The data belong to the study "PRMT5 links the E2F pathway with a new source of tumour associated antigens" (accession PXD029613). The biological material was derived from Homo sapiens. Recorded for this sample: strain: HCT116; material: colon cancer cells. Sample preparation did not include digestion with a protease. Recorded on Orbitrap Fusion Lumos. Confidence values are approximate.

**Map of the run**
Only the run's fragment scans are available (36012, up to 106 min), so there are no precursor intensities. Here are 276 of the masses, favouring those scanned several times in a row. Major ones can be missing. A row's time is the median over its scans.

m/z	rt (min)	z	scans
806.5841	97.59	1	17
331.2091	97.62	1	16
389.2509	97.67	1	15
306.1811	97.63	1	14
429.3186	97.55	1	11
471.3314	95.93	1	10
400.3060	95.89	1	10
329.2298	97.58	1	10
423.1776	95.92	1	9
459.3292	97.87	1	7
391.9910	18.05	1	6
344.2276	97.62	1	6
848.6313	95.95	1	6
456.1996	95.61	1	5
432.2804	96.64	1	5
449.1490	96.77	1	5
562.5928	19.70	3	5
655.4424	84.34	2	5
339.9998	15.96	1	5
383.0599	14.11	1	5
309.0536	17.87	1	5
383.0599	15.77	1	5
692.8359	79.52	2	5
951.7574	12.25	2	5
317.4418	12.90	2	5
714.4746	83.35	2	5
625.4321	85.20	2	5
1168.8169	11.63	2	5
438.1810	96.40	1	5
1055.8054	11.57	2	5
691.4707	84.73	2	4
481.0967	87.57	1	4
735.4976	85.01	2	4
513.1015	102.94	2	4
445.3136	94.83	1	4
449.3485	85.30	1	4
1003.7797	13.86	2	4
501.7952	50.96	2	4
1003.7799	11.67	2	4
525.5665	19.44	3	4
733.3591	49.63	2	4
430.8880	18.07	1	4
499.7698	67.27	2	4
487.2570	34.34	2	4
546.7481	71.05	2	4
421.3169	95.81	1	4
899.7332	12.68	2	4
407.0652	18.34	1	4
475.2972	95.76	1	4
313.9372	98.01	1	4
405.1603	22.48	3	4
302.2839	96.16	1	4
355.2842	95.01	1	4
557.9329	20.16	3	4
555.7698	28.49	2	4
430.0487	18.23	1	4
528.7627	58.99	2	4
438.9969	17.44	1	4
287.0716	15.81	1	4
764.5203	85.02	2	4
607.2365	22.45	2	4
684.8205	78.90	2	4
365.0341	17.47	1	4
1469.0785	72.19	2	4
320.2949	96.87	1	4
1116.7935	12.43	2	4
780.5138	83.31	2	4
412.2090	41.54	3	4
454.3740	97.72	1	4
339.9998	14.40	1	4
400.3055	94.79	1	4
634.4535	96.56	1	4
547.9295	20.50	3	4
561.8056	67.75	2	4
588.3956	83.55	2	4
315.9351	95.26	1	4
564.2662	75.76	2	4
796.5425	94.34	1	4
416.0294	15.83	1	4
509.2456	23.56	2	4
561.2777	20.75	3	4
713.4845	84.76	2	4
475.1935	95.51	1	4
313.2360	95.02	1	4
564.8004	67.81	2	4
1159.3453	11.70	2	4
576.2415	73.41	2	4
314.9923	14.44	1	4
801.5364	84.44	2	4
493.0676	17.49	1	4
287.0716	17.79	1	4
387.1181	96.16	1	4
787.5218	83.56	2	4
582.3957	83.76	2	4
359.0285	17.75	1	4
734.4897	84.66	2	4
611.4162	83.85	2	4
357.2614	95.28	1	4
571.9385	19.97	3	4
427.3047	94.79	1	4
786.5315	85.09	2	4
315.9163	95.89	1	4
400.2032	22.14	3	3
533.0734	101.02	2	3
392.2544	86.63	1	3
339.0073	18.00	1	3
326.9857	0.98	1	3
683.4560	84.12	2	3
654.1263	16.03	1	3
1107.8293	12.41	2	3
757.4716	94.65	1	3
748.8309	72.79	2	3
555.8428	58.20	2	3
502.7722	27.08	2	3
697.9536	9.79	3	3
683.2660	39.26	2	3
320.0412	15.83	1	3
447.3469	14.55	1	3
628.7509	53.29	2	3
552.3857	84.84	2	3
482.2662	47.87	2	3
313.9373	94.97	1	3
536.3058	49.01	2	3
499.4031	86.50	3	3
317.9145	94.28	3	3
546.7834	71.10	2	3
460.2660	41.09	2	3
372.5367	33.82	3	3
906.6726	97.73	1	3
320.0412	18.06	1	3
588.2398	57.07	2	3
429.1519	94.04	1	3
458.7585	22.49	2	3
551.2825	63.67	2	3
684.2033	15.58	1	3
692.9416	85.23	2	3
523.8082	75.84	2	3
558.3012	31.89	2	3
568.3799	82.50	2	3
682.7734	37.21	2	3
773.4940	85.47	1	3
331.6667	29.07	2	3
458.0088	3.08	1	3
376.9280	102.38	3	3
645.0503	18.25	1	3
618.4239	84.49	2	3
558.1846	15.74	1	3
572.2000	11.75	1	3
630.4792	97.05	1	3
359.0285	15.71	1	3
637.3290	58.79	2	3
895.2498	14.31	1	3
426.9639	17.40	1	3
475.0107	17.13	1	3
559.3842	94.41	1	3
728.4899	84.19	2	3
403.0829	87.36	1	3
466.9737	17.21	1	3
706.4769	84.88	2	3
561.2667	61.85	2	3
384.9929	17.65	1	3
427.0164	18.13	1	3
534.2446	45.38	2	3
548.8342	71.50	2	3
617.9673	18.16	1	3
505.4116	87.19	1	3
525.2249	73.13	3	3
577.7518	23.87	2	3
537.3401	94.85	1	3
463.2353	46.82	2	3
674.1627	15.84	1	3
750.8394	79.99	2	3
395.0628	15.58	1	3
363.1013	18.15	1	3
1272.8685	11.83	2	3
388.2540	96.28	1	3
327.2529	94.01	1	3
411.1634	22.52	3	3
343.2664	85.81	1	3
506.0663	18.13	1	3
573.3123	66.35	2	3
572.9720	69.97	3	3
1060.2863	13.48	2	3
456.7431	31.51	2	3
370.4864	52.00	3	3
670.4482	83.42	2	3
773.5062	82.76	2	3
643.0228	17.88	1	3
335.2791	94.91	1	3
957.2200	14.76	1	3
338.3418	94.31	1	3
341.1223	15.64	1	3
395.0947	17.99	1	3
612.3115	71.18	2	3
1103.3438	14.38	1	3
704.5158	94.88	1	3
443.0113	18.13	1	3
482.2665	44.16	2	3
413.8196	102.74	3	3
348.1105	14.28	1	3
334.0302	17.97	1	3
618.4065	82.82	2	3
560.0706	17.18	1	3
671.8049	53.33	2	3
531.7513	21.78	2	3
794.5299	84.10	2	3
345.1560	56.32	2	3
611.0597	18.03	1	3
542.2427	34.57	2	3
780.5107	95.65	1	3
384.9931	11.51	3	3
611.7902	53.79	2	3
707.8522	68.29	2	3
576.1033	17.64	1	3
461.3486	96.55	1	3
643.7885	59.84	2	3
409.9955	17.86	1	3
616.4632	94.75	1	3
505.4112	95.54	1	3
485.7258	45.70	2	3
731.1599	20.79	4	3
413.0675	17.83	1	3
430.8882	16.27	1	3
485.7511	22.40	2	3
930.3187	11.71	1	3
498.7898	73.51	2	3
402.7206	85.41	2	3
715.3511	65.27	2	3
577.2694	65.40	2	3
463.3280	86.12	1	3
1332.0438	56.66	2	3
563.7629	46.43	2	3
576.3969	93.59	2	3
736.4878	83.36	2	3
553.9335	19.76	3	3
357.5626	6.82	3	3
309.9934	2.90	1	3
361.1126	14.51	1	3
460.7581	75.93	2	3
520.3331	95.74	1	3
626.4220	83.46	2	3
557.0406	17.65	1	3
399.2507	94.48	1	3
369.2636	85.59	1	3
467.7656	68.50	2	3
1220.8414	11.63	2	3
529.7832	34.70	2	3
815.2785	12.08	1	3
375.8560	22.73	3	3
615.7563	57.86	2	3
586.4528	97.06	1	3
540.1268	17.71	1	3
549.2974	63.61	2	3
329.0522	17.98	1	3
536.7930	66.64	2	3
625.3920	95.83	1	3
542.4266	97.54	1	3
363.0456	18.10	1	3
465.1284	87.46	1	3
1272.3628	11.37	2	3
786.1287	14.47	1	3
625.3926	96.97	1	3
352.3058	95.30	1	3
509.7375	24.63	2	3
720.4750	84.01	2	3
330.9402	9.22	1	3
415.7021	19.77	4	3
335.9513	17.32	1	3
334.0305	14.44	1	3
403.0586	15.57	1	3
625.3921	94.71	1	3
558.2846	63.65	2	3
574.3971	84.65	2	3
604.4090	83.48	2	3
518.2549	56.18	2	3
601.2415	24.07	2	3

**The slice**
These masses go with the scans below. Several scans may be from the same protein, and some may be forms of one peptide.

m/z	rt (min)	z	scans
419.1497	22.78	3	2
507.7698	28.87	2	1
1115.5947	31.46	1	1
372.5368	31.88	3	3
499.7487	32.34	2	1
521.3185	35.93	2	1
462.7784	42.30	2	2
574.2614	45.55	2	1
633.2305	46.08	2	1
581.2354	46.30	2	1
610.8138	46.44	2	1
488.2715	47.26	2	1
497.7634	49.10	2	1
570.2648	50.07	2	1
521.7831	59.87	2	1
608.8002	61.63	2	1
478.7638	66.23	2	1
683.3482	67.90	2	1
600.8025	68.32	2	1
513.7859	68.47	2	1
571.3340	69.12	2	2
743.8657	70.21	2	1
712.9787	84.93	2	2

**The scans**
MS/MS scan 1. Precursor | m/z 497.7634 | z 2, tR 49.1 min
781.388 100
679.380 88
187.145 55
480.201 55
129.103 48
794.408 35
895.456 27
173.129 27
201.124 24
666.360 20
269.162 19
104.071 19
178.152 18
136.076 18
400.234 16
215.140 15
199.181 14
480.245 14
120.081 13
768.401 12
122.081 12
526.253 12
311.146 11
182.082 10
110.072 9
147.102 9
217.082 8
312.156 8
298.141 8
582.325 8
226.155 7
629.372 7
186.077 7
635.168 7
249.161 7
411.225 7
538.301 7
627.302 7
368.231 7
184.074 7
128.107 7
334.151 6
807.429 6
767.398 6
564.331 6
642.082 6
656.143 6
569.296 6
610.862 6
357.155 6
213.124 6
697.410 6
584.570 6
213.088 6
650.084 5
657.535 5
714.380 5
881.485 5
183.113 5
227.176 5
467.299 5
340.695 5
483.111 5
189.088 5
Sequences that fit:
  VTDPDVVLH, very high, 99%
Fragment annotation: y2 (269.162), y3 (368.231), y4 (467.299), y5 (582.325), y6 (679.380), y7 (794.408), y8 (895.456), b2 (201.124), b6 (627.302), b2-H2O (183.113), b3-H2O (298.141), a2 (173.129), int(PDV) (312.156), int(PDVV) (411.225), immonium H (110.072)

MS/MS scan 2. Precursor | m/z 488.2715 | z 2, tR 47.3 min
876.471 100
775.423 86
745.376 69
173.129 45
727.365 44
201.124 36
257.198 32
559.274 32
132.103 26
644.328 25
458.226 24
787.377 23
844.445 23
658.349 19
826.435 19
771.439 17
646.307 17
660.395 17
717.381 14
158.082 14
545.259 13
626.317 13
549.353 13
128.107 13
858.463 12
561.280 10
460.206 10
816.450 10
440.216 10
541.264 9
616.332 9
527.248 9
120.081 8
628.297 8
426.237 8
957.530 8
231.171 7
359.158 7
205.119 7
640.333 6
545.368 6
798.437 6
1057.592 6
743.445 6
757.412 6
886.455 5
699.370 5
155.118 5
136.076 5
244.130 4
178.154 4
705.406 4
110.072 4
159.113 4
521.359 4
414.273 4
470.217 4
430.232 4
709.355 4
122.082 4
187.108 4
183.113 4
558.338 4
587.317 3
Sequences that fit:
  VTDDKVSVL, very high, 99%
Fragment annotation: y1 (132.103), y2 (231.171), y5 (545.368), y6 (660.395), y7 (775.423), y8 (876.471), b2 (201.124), b5 (559.274), b6 (658.349), b7 (745.376), b8 (844.445), y7-H2O (757.412), y8-H2O (858.463), b2-H2O (183.113), b5-H2O (541.264), b6-H2O (640.333), b7-H2O (727.365), b8-H2O (826.435), a2 (173.129), a7 (717.381), a8 (816.450), int(VS-CO) (159.113), int(VS) (187.108), int(DK) (244.130), int(DDK) (359.158), int(KVSV) (414.273), int(DKVS) (430.232), int(DDKV) (458.226), int(TDDK) (460.206)

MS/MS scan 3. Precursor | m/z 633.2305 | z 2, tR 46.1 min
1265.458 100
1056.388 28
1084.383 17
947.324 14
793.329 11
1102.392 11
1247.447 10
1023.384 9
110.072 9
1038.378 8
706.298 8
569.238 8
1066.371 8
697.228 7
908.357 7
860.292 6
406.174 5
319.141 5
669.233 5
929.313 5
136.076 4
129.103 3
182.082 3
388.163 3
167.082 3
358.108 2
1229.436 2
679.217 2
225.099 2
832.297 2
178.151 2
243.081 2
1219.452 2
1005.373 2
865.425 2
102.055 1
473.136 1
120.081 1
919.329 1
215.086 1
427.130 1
Sequences that fit:
  [-17.0265]-QMDDSHYSHY, very high, 99%
Fragment annotation: y1 (182.082), y2 (319.141), y3 (406.174), y4 (569.238), y5 (706.298), y6 (793.329), y7 (908.357), y8 (1023.384), b2 (243.081), b3 (358.108), b4 (473.136), b6 (697.228), b7 (860.292), b8 (947.324), b9 (1084.383), y3-H2O (388.163), y8-H2O (1005.373), b6-H2O (679.217), b8-H2O (929.313), b9-H2O (1066.371), a2 (215.086), a6 (669.233), a7 (832.297), a8 (919.329), a9 (1056.388), precursor (1265.458), int(SH) (225.099), immonium H (110.072), immonium Y (136.076)

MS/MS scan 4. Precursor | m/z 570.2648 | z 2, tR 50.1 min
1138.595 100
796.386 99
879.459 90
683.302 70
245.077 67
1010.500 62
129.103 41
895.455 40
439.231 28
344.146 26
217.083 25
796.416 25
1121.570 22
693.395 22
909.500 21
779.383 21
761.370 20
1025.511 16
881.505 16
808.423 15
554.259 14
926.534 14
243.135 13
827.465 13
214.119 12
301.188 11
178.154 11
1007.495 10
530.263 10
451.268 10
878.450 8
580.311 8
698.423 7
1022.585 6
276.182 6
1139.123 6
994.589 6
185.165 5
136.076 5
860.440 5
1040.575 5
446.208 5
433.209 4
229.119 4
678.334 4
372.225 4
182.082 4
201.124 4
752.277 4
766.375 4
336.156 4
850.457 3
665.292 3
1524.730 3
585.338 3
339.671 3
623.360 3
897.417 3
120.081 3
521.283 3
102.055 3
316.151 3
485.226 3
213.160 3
Sequences that fit:
  DEVIEDTRY, very high, 99%
Fragment annotation: y1 (182.082), y3 (439.231), y4 (554.259), y5 (683.302), y6 (796.386), y7 (895.455), b2 (245.077), b3 (344.146), y5-H2O (665.292), a2 (217.083), a3 (316.151), immonium E (102.055), immonium Y (136.076)
Likely interfering peptide: KMADIEYRL, charge 2, m/z 569.80; its peaks: b4 (446.208), y3 (451.268), y4 (580.311), y5 (693.395), y6 (808.423), y7 (879.459), b8 (1007.495), y8 (1010.500)

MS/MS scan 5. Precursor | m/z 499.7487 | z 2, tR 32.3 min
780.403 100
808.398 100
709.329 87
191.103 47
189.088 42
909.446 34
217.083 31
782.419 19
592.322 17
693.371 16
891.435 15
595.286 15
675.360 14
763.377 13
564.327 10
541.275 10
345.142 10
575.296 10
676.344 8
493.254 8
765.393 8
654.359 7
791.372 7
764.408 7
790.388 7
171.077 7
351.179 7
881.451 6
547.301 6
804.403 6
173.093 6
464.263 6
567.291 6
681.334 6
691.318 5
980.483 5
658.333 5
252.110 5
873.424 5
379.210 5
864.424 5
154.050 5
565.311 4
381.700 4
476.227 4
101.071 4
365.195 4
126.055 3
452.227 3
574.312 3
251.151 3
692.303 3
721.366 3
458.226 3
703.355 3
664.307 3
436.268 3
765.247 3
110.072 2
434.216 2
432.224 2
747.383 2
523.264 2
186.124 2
Sequences that fit:
  SEQLHNVTA, very high, 99%
Fragment annotation: y2 (191.103), y5 (541.275), y6 (654.359), y7 (782.419), b2 (217.083), b3 (345.142), b4 (458.226), b5 (595.286), b6 (709.329), b7 (808.398), b8 (909.446), y2-H2O (173.093), y5-H2O (523.264), y7-H2O (764.408), y7-NH3 (765.393), b6-H2O (691.318), b6-NH3 (692.303), b7-H2O (790.388), b7-NH3 (791.372), b8-H2O (891.435), a2 (189.088), a5 (567.291), a6 (681.334), a7 (780.403), a8 (881.451), int(LH) (251.151), int(HN) (252.110), int(HNV) (351.179), int(LHN) (365.195), int(QLH) (379.210), int(HNVT) (452.227), int(LHNV) (464.263), int(QLHN) (493.254), immonium Q (101.071), immonium H (110.072)

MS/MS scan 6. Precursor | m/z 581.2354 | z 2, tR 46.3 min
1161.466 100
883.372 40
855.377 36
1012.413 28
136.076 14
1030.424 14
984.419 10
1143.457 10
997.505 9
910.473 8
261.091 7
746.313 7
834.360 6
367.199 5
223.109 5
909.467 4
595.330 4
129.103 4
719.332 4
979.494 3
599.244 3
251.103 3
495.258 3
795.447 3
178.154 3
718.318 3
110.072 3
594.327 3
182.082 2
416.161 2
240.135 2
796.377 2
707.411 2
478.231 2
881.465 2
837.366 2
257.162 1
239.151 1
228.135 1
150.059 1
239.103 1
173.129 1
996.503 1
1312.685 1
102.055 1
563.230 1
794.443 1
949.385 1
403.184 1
Sequences that fit:
  [-17.0265]-QTDDRFHEM, very high, 99%
Fragment annotation: y1 (150.059), y3 (416.161), y4 (563.230), y5 (719.332), y6 (834.360), y7 (949.385), b5 (599.244), b6 (746.313), b7 (883.372), b8 (1012.413), y2-H2O (261.091), a6 (718.318), a7 (855.377), a8 (984.419), precursor (1161.466), immonium E (102.055), immonium H (110.072)
Likely interfering peptide: YSDSLVQKGY, charge 2, m/z 580.29; its peaks: y1 (182.082), y2 (239.103), b2 (251.103), y3 (367.199), y4 (495.258), y5 (594.327), y6 (707.411), y7 (794.443), y8 (909.467), y9 (996.503)

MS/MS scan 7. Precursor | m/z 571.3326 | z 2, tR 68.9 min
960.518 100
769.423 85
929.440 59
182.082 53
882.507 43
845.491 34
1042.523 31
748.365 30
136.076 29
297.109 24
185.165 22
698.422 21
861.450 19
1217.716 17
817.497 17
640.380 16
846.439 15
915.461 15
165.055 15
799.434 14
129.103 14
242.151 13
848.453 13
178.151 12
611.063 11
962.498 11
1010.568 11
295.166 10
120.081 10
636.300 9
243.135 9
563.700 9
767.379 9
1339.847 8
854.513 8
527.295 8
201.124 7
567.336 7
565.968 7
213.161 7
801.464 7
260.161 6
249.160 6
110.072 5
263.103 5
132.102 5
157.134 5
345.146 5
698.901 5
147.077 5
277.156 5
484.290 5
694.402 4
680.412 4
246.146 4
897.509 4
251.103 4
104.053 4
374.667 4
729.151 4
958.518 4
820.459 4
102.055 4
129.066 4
Sequences that fit:
  RLQELELQL, very high, 98%
Fragment annotation: y1 (132.102), y2 (260.161), b4 (527.295), b5 (640.380), b6 (769.423), b7 (882.507), b8 (1010.568), y2-H2O (242.151), y2-NH3 (243.135), a7 (854.513), immonium E (102.055)

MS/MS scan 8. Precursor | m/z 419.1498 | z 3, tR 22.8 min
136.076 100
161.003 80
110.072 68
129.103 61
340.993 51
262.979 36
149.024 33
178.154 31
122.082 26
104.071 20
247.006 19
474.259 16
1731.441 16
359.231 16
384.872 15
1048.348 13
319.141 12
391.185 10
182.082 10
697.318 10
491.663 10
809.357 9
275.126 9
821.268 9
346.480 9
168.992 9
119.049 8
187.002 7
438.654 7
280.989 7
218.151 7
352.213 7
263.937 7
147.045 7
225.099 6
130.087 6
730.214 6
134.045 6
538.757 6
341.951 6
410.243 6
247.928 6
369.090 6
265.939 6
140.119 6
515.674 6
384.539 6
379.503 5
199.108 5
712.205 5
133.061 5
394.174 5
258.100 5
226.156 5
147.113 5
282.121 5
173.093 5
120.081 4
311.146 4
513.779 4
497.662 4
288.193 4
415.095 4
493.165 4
Sequences that fit: unknown

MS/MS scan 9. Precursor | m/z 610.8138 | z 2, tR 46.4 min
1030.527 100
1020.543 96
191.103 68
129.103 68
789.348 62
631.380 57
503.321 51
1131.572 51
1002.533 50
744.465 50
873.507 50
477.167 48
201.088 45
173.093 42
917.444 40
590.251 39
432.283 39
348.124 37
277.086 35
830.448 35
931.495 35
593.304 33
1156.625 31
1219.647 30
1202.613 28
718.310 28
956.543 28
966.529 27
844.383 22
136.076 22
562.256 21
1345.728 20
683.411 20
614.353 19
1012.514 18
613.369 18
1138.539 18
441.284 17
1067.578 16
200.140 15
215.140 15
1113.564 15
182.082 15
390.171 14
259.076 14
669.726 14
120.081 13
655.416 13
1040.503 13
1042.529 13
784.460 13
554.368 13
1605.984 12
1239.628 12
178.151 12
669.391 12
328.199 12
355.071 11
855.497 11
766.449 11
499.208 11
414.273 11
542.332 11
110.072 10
Sequences that fit:
  AEM[+15.9949]ELQAKLTA, very high, 99%
Fragment annotation: y2 (191.103), y4 (432.283), y5 (503.321), y6 (631.380), y7 (744.465), y8 (873.507), y9 (1020.543), b2 (201.088), b3 (348.124), b4 (477.167), b5 (590.251), b6 (718.310), b7 (789.348), b8 (917.444), b9 (1030.527), b10 (1131.572), y4-H2O (414.273), y6-H2O (613.369), y6-NH3 (614.353), y8-H2O (855.497), y9-CH4SO (956.543), y9-H2O (1002.533), b9-CH4SO (966.529), b9-H2O (1012.514), b10-CH4SO (1067.578), b10-H2O (1113.564), a2 (173.093), a5 (562.256), int(AK) (200.140), int(LT) (215.140), int(EM[+15.9949]-H2O) (259.076), int(EM[+15.9949]) (277.086), int(QAK) (328.199), int(M[+15.9949]EL) (390.171), int(LQAK) (441.284)

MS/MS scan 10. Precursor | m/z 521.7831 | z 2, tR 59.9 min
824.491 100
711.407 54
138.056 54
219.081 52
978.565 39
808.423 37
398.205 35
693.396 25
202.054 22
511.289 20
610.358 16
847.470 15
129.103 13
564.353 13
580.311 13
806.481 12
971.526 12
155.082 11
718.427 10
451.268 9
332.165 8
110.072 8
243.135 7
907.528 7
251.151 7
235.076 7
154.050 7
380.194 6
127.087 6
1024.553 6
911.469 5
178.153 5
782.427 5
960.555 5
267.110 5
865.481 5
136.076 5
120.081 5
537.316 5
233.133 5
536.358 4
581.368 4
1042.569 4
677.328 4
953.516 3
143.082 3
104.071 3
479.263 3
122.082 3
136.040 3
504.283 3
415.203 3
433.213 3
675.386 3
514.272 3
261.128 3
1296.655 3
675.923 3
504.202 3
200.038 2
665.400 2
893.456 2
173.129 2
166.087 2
Sequences that fit:
  AM[+15.9949]LTVLHEI, very high, 99%
Fragment annotation: y3 (398.205), y4 (511.289), y5 (610.358), y6 (711.407), y7 (824.491), y8 (971.526), b2 (219.081), b3 (332.165), b4 (433.213), b7 (782.427), b8 (911.469), y2-H2O (243.135), y3-H2O (380.194), y6-H2O (693.396), y7-H2O (806.481), y8-CH4SO (907.528), y8-H2O (953.516), b2-CH4SO (155.082), b4-H2O (415.203), b5-H2O (514.272), b6-CH4SO (581.368), b7-CH4SO (718.427), b8-CH4SO (847.470), b8-H2O (893.456), precursor (1042.569), int(M[+15.9949]L-CO) (233.133), int(LH) (251.151), int(M[+15.9949]L) (261.128), int(HE) (267.110), int(TVLH) (451.268), int(VLHE) (479.263), immonium H (110.072)

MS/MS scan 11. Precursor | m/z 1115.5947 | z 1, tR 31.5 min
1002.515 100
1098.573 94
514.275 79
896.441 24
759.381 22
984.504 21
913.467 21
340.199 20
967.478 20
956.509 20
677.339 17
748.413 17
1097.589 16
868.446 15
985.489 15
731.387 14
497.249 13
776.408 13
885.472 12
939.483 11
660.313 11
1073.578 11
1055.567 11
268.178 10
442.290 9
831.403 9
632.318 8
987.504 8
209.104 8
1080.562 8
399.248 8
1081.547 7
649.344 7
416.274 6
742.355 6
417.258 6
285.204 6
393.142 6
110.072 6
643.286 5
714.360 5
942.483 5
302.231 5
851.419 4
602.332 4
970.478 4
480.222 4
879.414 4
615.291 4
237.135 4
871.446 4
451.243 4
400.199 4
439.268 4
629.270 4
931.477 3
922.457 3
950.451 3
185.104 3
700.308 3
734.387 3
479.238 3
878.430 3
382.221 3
Sequences that fit:
  KRNDYVHAL, very high, 99%
Fragment annotation: y3 (340.199), y4 (439.268), y5 (602.332), y7 (831.403), y8 (987.504), b2 (285.204), b3 (399.248), b4 (514.275), b5 (677.339), b6 (776.408), b7 (913.467), b8 (984.504), y8-NH3 (970.478), b4-NH3 (497.249), b5-NH3 (660.313), b6-NH3 (759.381), b7-NH3 (896.441), b8-NH3 (967.478), a5 (649.344), a6 (748.413), a7 (885.472), a8 (956.509), precursor-H2O (1097.589), precursor-NH3 (1098.573), int(HA) (209.104), int(VH) (237.135), int(NDY) (393.142), int(YVH) (400.199), immonium H (110.072)

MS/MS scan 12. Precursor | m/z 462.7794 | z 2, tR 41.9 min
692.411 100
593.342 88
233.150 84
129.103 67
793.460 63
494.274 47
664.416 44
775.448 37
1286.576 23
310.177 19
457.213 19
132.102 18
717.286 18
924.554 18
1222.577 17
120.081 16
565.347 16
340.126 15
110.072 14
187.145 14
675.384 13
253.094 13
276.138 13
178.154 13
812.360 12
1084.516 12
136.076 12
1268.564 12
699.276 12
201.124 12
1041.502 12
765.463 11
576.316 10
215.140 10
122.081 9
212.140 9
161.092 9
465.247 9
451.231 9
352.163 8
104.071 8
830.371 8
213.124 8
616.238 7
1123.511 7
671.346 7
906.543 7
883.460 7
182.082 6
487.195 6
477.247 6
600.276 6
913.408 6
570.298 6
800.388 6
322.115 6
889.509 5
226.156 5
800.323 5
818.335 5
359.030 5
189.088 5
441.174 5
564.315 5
Sequences that fit:
  KLDHVVTI, moderate, 75%
  KHLDVVTL, very low, 25%
More than one peptide fits the precursor and some of the fragments.
Fragment annotation (first sequence): y1 (132.102), y2 (233.150), b4 (494.274), b5 (593.342), b6 (692.411), b7 (793.460), y2-H2O (215.140), b4-NH3 (477.247), b5-NH3 (576.316), b6-NH3 (675.384), b7-H2O (775.448), a5 (565.347), a6 (664.416), a7 (765.463), precursor (924.554), int(VT) (201.124), int(DH) (253.094), int(DHV) (352.163), int(DHVV) (451.231), int(LDHV) (465.247), immonium H (110.072)
Likely interfering peptide: TSDHFETIM[+15.9949]KY, charge 3, m/z 463.21; its peaks: y1 (182.082), b2 (189.088), y2 (310.177), b4 (441.174), y3 (457.213), y4 (570.298), y5 (671.346), b6 (717.286), y6 (800.388), b7 (818.335), y8 (1084.516), y10 (1286.576)

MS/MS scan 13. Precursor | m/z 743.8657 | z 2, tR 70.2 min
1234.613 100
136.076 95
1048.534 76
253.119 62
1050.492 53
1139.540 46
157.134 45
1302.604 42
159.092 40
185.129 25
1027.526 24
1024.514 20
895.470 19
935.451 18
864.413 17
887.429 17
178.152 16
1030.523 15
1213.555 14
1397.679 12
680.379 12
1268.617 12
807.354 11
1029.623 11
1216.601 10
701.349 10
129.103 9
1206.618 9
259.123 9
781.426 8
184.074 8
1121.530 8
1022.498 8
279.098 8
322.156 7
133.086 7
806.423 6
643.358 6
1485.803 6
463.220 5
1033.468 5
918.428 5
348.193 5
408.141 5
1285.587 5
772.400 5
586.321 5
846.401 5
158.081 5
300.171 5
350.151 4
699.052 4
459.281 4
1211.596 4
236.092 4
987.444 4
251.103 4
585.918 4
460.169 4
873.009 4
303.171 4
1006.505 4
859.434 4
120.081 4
Sequences that fit:
  ALYDENTKLWYA, very high, 99%
Fragment annotation: y2 (253.119), y5 (680.379), y6 (781.426), y7 (895.470), y8 (1024.514), y9 (1139.540), y10 (1302.604), b2 (185.129), b3 (348.193), b4 (463.220), b7 (807.354), b8 (935.451), b9 (1048.534), b10 (1234.613), b11 (1397.679), y8-H2O (1006.505), y9-H2O (1121.530), y10-NH3 (1285.587), b8-NH3 (918.428), b9-H2O (1030.523), b10-H2O (1216.601), a2 (157.134), a10 (1206.618), int(YD-CO) (251.103), int(YD) (279.098), int(LW) (300.171), int(WY-CO) (322.156), int(WY) (350.151), int(YDE) (408.141), int(DENT) (460.169), immonium Y (136.076), immonium W (159.092)

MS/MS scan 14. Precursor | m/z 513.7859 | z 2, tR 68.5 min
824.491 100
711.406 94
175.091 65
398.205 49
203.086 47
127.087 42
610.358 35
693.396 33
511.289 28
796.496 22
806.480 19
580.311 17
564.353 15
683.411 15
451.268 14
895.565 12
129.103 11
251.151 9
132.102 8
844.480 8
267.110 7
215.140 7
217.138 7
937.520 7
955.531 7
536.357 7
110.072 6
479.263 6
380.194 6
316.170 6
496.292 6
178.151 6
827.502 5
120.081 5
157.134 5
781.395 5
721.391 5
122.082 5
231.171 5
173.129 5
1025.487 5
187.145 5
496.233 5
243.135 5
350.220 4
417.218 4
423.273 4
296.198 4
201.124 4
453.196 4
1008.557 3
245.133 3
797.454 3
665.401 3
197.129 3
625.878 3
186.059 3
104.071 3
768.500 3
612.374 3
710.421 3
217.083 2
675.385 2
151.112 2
Against scan 10, the neutral mass is about 15.99 Da lighter. Shared peaks include that scan's y3, y4, y5, y6 and y7. Moved by the same mass: that scan's b2 to 203.086, b3 to 316.170, b4 to 417.218, y8 to 955.531.
Sequences that fit:
  AMLTVLHEI, very high, 99%
Fragment annotation: y1 (132.102), y3 (398.205), y4 (511.289), y5 (610.358), y6 (711.406), y7 (824.491), y8 (955.531), b2 (203.086), b3 (316.170), b4 (417.218), y2-H2O (243.135), y3-H2O (380.194), y6-H2O (693.396), y7-H2O (806.480), y8-H2O (937.520), a2 (175.091), int(TV-CO) (173.129), int(LT-CO) (187.145), int(LT-H2O) (197.129), int(TV) (201.124), int(LT) (215.140), int(ML-CO) (217.138), int(ML) (245.133), int(LH) (251.151), int(HE) (267.110), int(VLH) (350.220), int(TVLH) (451.268), int(VLHE) (479.263), immonium H (110.072)

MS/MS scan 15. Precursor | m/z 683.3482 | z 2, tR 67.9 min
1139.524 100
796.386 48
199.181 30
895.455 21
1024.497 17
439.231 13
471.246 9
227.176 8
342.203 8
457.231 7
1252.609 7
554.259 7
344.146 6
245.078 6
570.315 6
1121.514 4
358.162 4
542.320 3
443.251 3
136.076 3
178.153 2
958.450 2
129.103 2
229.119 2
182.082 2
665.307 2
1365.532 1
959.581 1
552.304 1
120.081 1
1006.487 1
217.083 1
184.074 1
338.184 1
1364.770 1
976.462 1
Against scan 4, this peptide measures about 226.17 Da heavier. Recurring here: scan 4's y1, y3, y4, y6 and y7. Shifted by that mass: scan 4's b2 to 471.246 (b4 here), b3 to 570.315 (b5 here).
Sequences that fit:
  LIDEVIEDTRY, very high, 99%
Fragment annotation: y1 (182.082), y2 (338.184), y3 (439.231), y4 (554.259), y6 (796.386), y7 (895.455), y8 (1024.497), y9 (1139.524), y10 (1252.609), b2 (227.176), b3 (342.203), b4 (471.246), b5 (570.315), y8-H2O (1006.487), y9-H2O (1121.514), b5-H2O (552.304), a2 (199.181), a4 (443.251), a5 (542.320), int(DT) (217.083), int(ID) (229.119), int(DE) (245.078), int(DEV) (344.146), int(IDE) (358.162), int(IDEV) (457.231), immonium Y (136.076)

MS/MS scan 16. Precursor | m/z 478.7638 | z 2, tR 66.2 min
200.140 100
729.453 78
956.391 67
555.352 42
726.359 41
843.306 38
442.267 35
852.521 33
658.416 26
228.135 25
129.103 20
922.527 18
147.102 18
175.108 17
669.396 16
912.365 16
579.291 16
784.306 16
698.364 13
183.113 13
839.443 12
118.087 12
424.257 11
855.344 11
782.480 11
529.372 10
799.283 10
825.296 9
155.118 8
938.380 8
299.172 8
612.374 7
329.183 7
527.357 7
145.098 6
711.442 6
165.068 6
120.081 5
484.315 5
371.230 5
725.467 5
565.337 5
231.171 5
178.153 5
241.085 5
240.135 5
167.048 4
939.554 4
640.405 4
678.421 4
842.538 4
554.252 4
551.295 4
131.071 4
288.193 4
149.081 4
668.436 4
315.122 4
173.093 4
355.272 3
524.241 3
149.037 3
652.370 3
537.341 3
Sequences that fit:
  AEHAGLFLV, high, 85%
Fragment annotation: y1 (118.087), y2 (231.171), b6 (579.291), b7 (726.359), b8 (839.443), a2 (173.093), a6 (551.295), a7 (698.364), immonium F (120.081)
Likely interfering peptide: NLAEKLIGV, charge 2, m/z 478.79; its peaks: y2 (175.108), b2 (228.135), y3 (288.193), b3 (299.172), y5 (529.372), y6 (658.416), b6 (669.396), y7 (729.453), b7 (782.480), y8 (842.538)

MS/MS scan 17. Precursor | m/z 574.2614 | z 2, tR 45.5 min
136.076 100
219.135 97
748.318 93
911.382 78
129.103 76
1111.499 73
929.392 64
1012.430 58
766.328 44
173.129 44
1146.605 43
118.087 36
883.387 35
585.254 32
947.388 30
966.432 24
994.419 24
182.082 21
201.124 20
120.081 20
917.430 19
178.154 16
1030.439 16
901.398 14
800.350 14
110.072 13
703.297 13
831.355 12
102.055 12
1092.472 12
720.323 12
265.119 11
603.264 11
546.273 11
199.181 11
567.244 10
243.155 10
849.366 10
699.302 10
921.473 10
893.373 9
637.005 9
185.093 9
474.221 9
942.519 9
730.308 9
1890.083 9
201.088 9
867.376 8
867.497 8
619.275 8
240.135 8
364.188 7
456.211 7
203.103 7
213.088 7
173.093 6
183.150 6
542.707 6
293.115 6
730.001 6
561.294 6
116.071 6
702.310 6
Sequences that fit:
  ETDKEYYTV, very high, 99%
Fragment annotation: y1 (118.087), y2 (219.135), y7 (917.430), b4 (474.221), b5 (603.264), b6 (766.328), b7 (929.392), b8 (1030.439), y2-H2O (201.124), y3-H2O (364.188), b2-H2O (213.088), b4-H2O (456.211), b5-H2O (585.254), b6-H2O (748.318), b7-H2O (911.382), b8-H2O (1012.430), a1 (102.055), a2 (203.103), a7 (901.398), int(YT) (265.119), int(EY) (293.115), immonium Y (136.076)

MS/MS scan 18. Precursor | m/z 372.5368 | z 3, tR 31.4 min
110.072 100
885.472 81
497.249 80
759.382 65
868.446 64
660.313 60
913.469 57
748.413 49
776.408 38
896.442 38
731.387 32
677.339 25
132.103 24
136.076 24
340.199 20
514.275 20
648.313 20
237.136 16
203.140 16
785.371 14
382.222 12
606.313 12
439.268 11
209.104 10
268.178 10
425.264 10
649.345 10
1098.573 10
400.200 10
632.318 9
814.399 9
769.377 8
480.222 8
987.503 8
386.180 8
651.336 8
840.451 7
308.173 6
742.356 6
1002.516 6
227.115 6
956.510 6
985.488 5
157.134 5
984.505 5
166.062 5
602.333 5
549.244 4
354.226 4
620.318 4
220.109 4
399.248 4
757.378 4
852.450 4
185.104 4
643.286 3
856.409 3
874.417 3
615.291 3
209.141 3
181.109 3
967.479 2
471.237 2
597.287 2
The same neutral mass as scan 11, at another charge and at about the same time. The peaks in common include scan 11's b5, b6, b7, b8, y3, y4, y5 and y8.
Sequences that fit:
  KRNDYVHAL, very high, 99%
Fragment annotation: y1 (132.103), y2 (203.140), y3 (340.199), y4 (439.268), y5 (602.333), y8 (987.503), b3 (399.248), b4 (514.275), b5 (677.339), b6 (776.408), b7 (913.469), b8 (984.505), b2-NH3 (268.178), b3-NH3 (382.222), b4-NH3 (497.249), b5-NH3 (660.313), b6-NH3 (759.382), b7-NH3 (896.442), b8-NH3 (967.479), a5 (649.345), a6 (748.413), a7 (885.472), a8 (956.510), int(HA-CO) (181.109), int(HA) (209.104), int(VH-CO) (209.141), int(VH) (237.136), int(VHA) (308.173), int(RND) (386.180), int(YVH) (400.200), int(YVHA) (471.237), int(RNDY) (549.244), immonium H (110.072), immonium Y (136.076)

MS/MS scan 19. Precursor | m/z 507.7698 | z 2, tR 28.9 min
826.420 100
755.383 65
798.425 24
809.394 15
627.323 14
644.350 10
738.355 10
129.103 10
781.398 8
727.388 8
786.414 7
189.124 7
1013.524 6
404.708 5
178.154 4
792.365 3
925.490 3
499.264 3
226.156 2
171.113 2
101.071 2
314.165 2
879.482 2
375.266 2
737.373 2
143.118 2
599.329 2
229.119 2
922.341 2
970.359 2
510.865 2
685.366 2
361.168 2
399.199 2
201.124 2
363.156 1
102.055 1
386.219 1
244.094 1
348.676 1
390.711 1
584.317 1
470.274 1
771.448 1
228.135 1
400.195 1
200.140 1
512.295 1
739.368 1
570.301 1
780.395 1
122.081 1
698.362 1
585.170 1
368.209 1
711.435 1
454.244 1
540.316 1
Sequences that fit:
  NERVQQAVA, very high, 99%
Fragment annotation: y2 (189.124), y7 (771.448), b2 (244.094), b3 (400.195), b4 (499.264), b5 (627.323), b5++ (314.165), b6 (755.383), b7 (826.420), b8 (925.490), y2-H2O (171.113), b6-H2O (737.373), b6-NH3 (738.355), b7-NH3 (809.394), b7-H2O++ (404.708), b8-H2O++ (454.244), a5 (599.329), a6 (727.388), a7 (798.425), int(VQ-CO) (200.140), int(VQ) (228.135), int(RVQQ) (512.295), immonium Q (101.071), immonium E (102.055)

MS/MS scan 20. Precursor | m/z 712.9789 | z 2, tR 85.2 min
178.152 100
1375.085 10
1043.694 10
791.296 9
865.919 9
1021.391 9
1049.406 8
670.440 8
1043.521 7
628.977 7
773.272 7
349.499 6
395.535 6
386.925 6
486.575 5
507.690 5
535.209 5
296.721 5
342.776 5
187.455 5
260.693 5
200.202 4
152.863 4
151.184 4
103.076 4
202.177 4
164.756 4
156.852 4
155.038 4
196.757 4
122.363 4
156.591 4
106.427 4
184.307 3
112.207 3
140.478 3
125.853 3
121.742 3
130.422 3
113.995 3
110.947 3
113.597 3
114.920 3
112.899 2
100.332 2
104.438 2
Sequences that fit: unassigned

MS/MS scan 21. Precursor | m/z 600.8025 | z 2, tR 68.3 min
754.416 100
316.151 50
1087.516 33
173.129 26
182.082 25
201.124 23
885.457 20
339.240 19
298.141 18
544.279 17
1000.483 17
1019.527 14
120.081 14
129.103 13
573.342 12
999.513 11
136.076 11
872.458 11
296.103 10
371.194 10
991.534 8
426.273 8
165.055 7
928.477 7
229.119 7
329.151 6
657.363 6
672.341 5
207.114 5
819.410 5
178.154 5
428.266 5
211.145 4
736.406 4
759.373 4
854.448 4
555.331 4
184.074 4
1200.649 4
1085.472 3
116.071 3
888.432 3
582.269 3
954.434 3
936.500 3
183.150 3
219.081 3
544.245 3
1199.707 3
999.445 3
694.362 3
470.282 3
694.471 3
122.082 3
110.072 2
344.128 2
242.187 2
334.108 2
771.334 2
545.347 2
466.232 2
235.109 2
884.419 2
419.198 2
Sequences that fit:
  LSDMPLKSFY, very high, 99%
Fragment annotation: y1 (182.082), y2 (329.151), y4 (544.279), y5 (657.363), y6 (754.416), y7 (885.457), y8 (1000.483), y9 (1087.516), b2 (201.124), b3 (316.151), b5 (544.245), b8 (872.458), b9 (1019.527), y6-H2O (736.406), b3-H2O (298.141), b8-H2O (854.448), a2 (173.129), a9 (991.534), int(PL-CO) (183.150), int(SF-CO) (207.114), int(PL) (211.145), int(SF) (235.109), int(LK) (242.187), int(SDM) (334.108), int(PLK) (339.240), int(DMP) (344.128), int(PLKS) (426.273), int(MPLK) (470.282), int(PLKSF) (573.342), immonium F (120.081), immonium Y (136.076)

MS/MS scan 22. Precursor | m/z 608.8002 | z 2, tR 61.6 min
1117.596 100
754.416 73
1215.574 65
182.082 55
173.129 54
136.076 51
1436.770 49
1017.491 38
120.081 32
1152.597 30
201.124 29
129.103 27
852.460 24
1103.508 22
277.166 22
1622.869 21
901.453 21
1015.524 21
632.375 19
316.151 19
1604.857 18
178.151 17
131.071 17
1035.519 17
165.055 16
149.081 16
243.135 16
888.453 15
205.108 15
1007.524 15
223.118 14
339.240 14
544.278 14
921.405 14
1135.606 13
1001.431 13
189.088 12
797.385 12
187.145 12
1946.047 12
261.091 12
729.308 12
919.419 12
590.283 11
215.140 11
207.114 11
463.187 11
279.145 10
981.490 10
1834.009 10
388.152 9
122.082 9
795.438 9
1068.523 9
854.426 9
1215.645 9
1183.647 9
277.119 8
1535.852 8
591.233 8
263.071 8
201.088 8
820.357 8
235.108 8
Against scan 21, this peptide measures about 16.00 Da heavier. Recurring here: scan 21's b2, b3, y1, y4 and y6. Shifted by that mass: that scan's b8 to 888.453, b9 to 1035.519, y7 to 901.453, y9 to 1103.508.
Sequences that fit:
  LSDM[+15.9949]PLKSFY, very high, 99%
Fragment annotation: y1 (182.082), y4 (544.278), y6 (754.416), y7 (901.453), y9 (1103.508), b2 (201.124), b3 (316.151), b4 (463.187), b8 (888.453), b9 (1035.519), a2 (173.129), a9 (1007.524), int(PLK) (339.240), immonium F (120.081), immonium Y (136.076)

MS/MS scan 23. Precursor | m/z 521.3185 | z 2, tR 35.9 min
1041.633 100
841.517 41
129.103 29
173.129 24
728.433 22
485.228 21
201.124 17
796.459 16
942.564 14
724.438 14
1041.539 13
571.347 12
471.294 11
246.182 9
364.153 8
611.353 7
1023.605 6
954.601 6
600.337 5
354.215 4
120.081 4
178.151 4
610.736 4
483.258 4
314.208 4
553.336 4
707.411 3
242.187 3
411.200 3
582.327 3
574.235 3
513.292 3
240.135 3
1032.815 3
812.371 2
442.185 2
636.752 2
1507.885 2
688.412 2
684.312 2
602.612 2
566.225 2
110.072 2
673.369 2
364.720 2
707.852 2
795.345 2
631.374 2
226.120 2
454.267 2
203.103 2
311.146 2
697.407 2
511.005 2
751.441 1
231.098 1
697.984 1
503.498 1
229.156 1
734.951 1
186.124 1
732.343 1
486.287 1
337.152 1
Sequences that fit:
  SLLKEPQKV, very high, 99%
Fragment annotation: y2 (246.182), y4 (471.294), y5 (600.337), y6 (728.433), y6++ (364.720), y7 (841.517), y8 (954.601), b2 (201.124), b3 (314.208), b5 (571.347), b7 (796.459), y2-NH3 (229.156), y4-NH3 (454.267), y5-H2O (582.327), b5-H2O (553.336), a2 (173.129), precursor (1041.633), int(PQK) (354.215), int(KEPQ) (483.258)

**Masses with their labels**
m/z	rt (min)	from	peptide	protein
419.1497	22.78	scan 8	unlabelled	-
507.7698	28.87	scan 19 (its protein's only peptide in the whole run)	NERVQQAVA	PLPBP (rests on one peptide)
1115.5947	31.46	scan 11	KRNDYVHAL	PRMT1
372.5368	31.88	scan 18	KRNDYVHAL	PRMT1
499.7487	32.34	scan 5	SEQLHNVTA	VCPIP1
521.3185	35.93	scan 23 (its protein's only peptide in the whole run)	SLLKEPQKV	NCDN (rests on one peptide)
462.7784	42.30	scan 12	KLDHVVTI (uncertain)	PRMT1, if the peptide is right
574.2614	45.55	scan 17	ETDKEYYTV	JAK1
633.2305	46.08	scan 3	[-17.0265]-QMDDSHYSHY	DOCK5
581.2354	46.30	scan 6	[-17.0265]-QTDDRFHEM	TRAF7
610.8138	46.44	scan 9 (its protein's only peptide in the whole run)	AEM[+15.9949]ELQAKLTA	TGIF1 (rests on one peptide)
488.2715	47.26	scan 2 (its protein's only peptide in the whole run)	VTDDKVSVL	TMEM132A (rests on one peptide)
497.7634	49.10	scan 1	VTDPDVVLH	VCPIP1
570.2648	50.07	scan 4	DEVIEDTRY	MYOF
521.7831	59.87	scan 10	AM[+15.9949]LTVLHEI	ASCC3
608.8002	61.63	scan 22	LSDM[+15.9949]PLKSFY	UGGT1
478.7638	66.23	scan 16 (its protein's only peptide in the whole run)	AEHAGLFLV	ACADSB (rests on one peptide)
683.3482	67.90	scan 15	LIDEVIEDTRY	MYOF
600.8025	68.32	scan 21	LSDMPLKSFY	UGGT1
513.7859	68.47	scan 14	AMLTVLHEI	ASCC3
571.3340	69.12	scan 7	RLQELELQL	ZNF292
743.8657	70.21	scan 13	ALYDENTKLWYA	JAK1
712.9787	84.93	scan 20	unlabelled	-

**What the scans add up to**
- Scans 1 and 5: 2 peptides of Deubiquitinating protein VCPIP1 (VCPIP1, Q96JH7). These scans cover residues 88-96 and 1016-1024 of its 1222 residues.
- Scans 4 and 15: 2 peptides of Myoferlin (MYOF, Q9NZM1). These scans cover residues 694-704 of its 2061 residues.
- Scans 13 and 17: 2 peptides of Tyrosine-protein kinase JAK1 (JAK1, P23458). These scans cover residues 79-90 and 1029-1037 of its 1154 residues.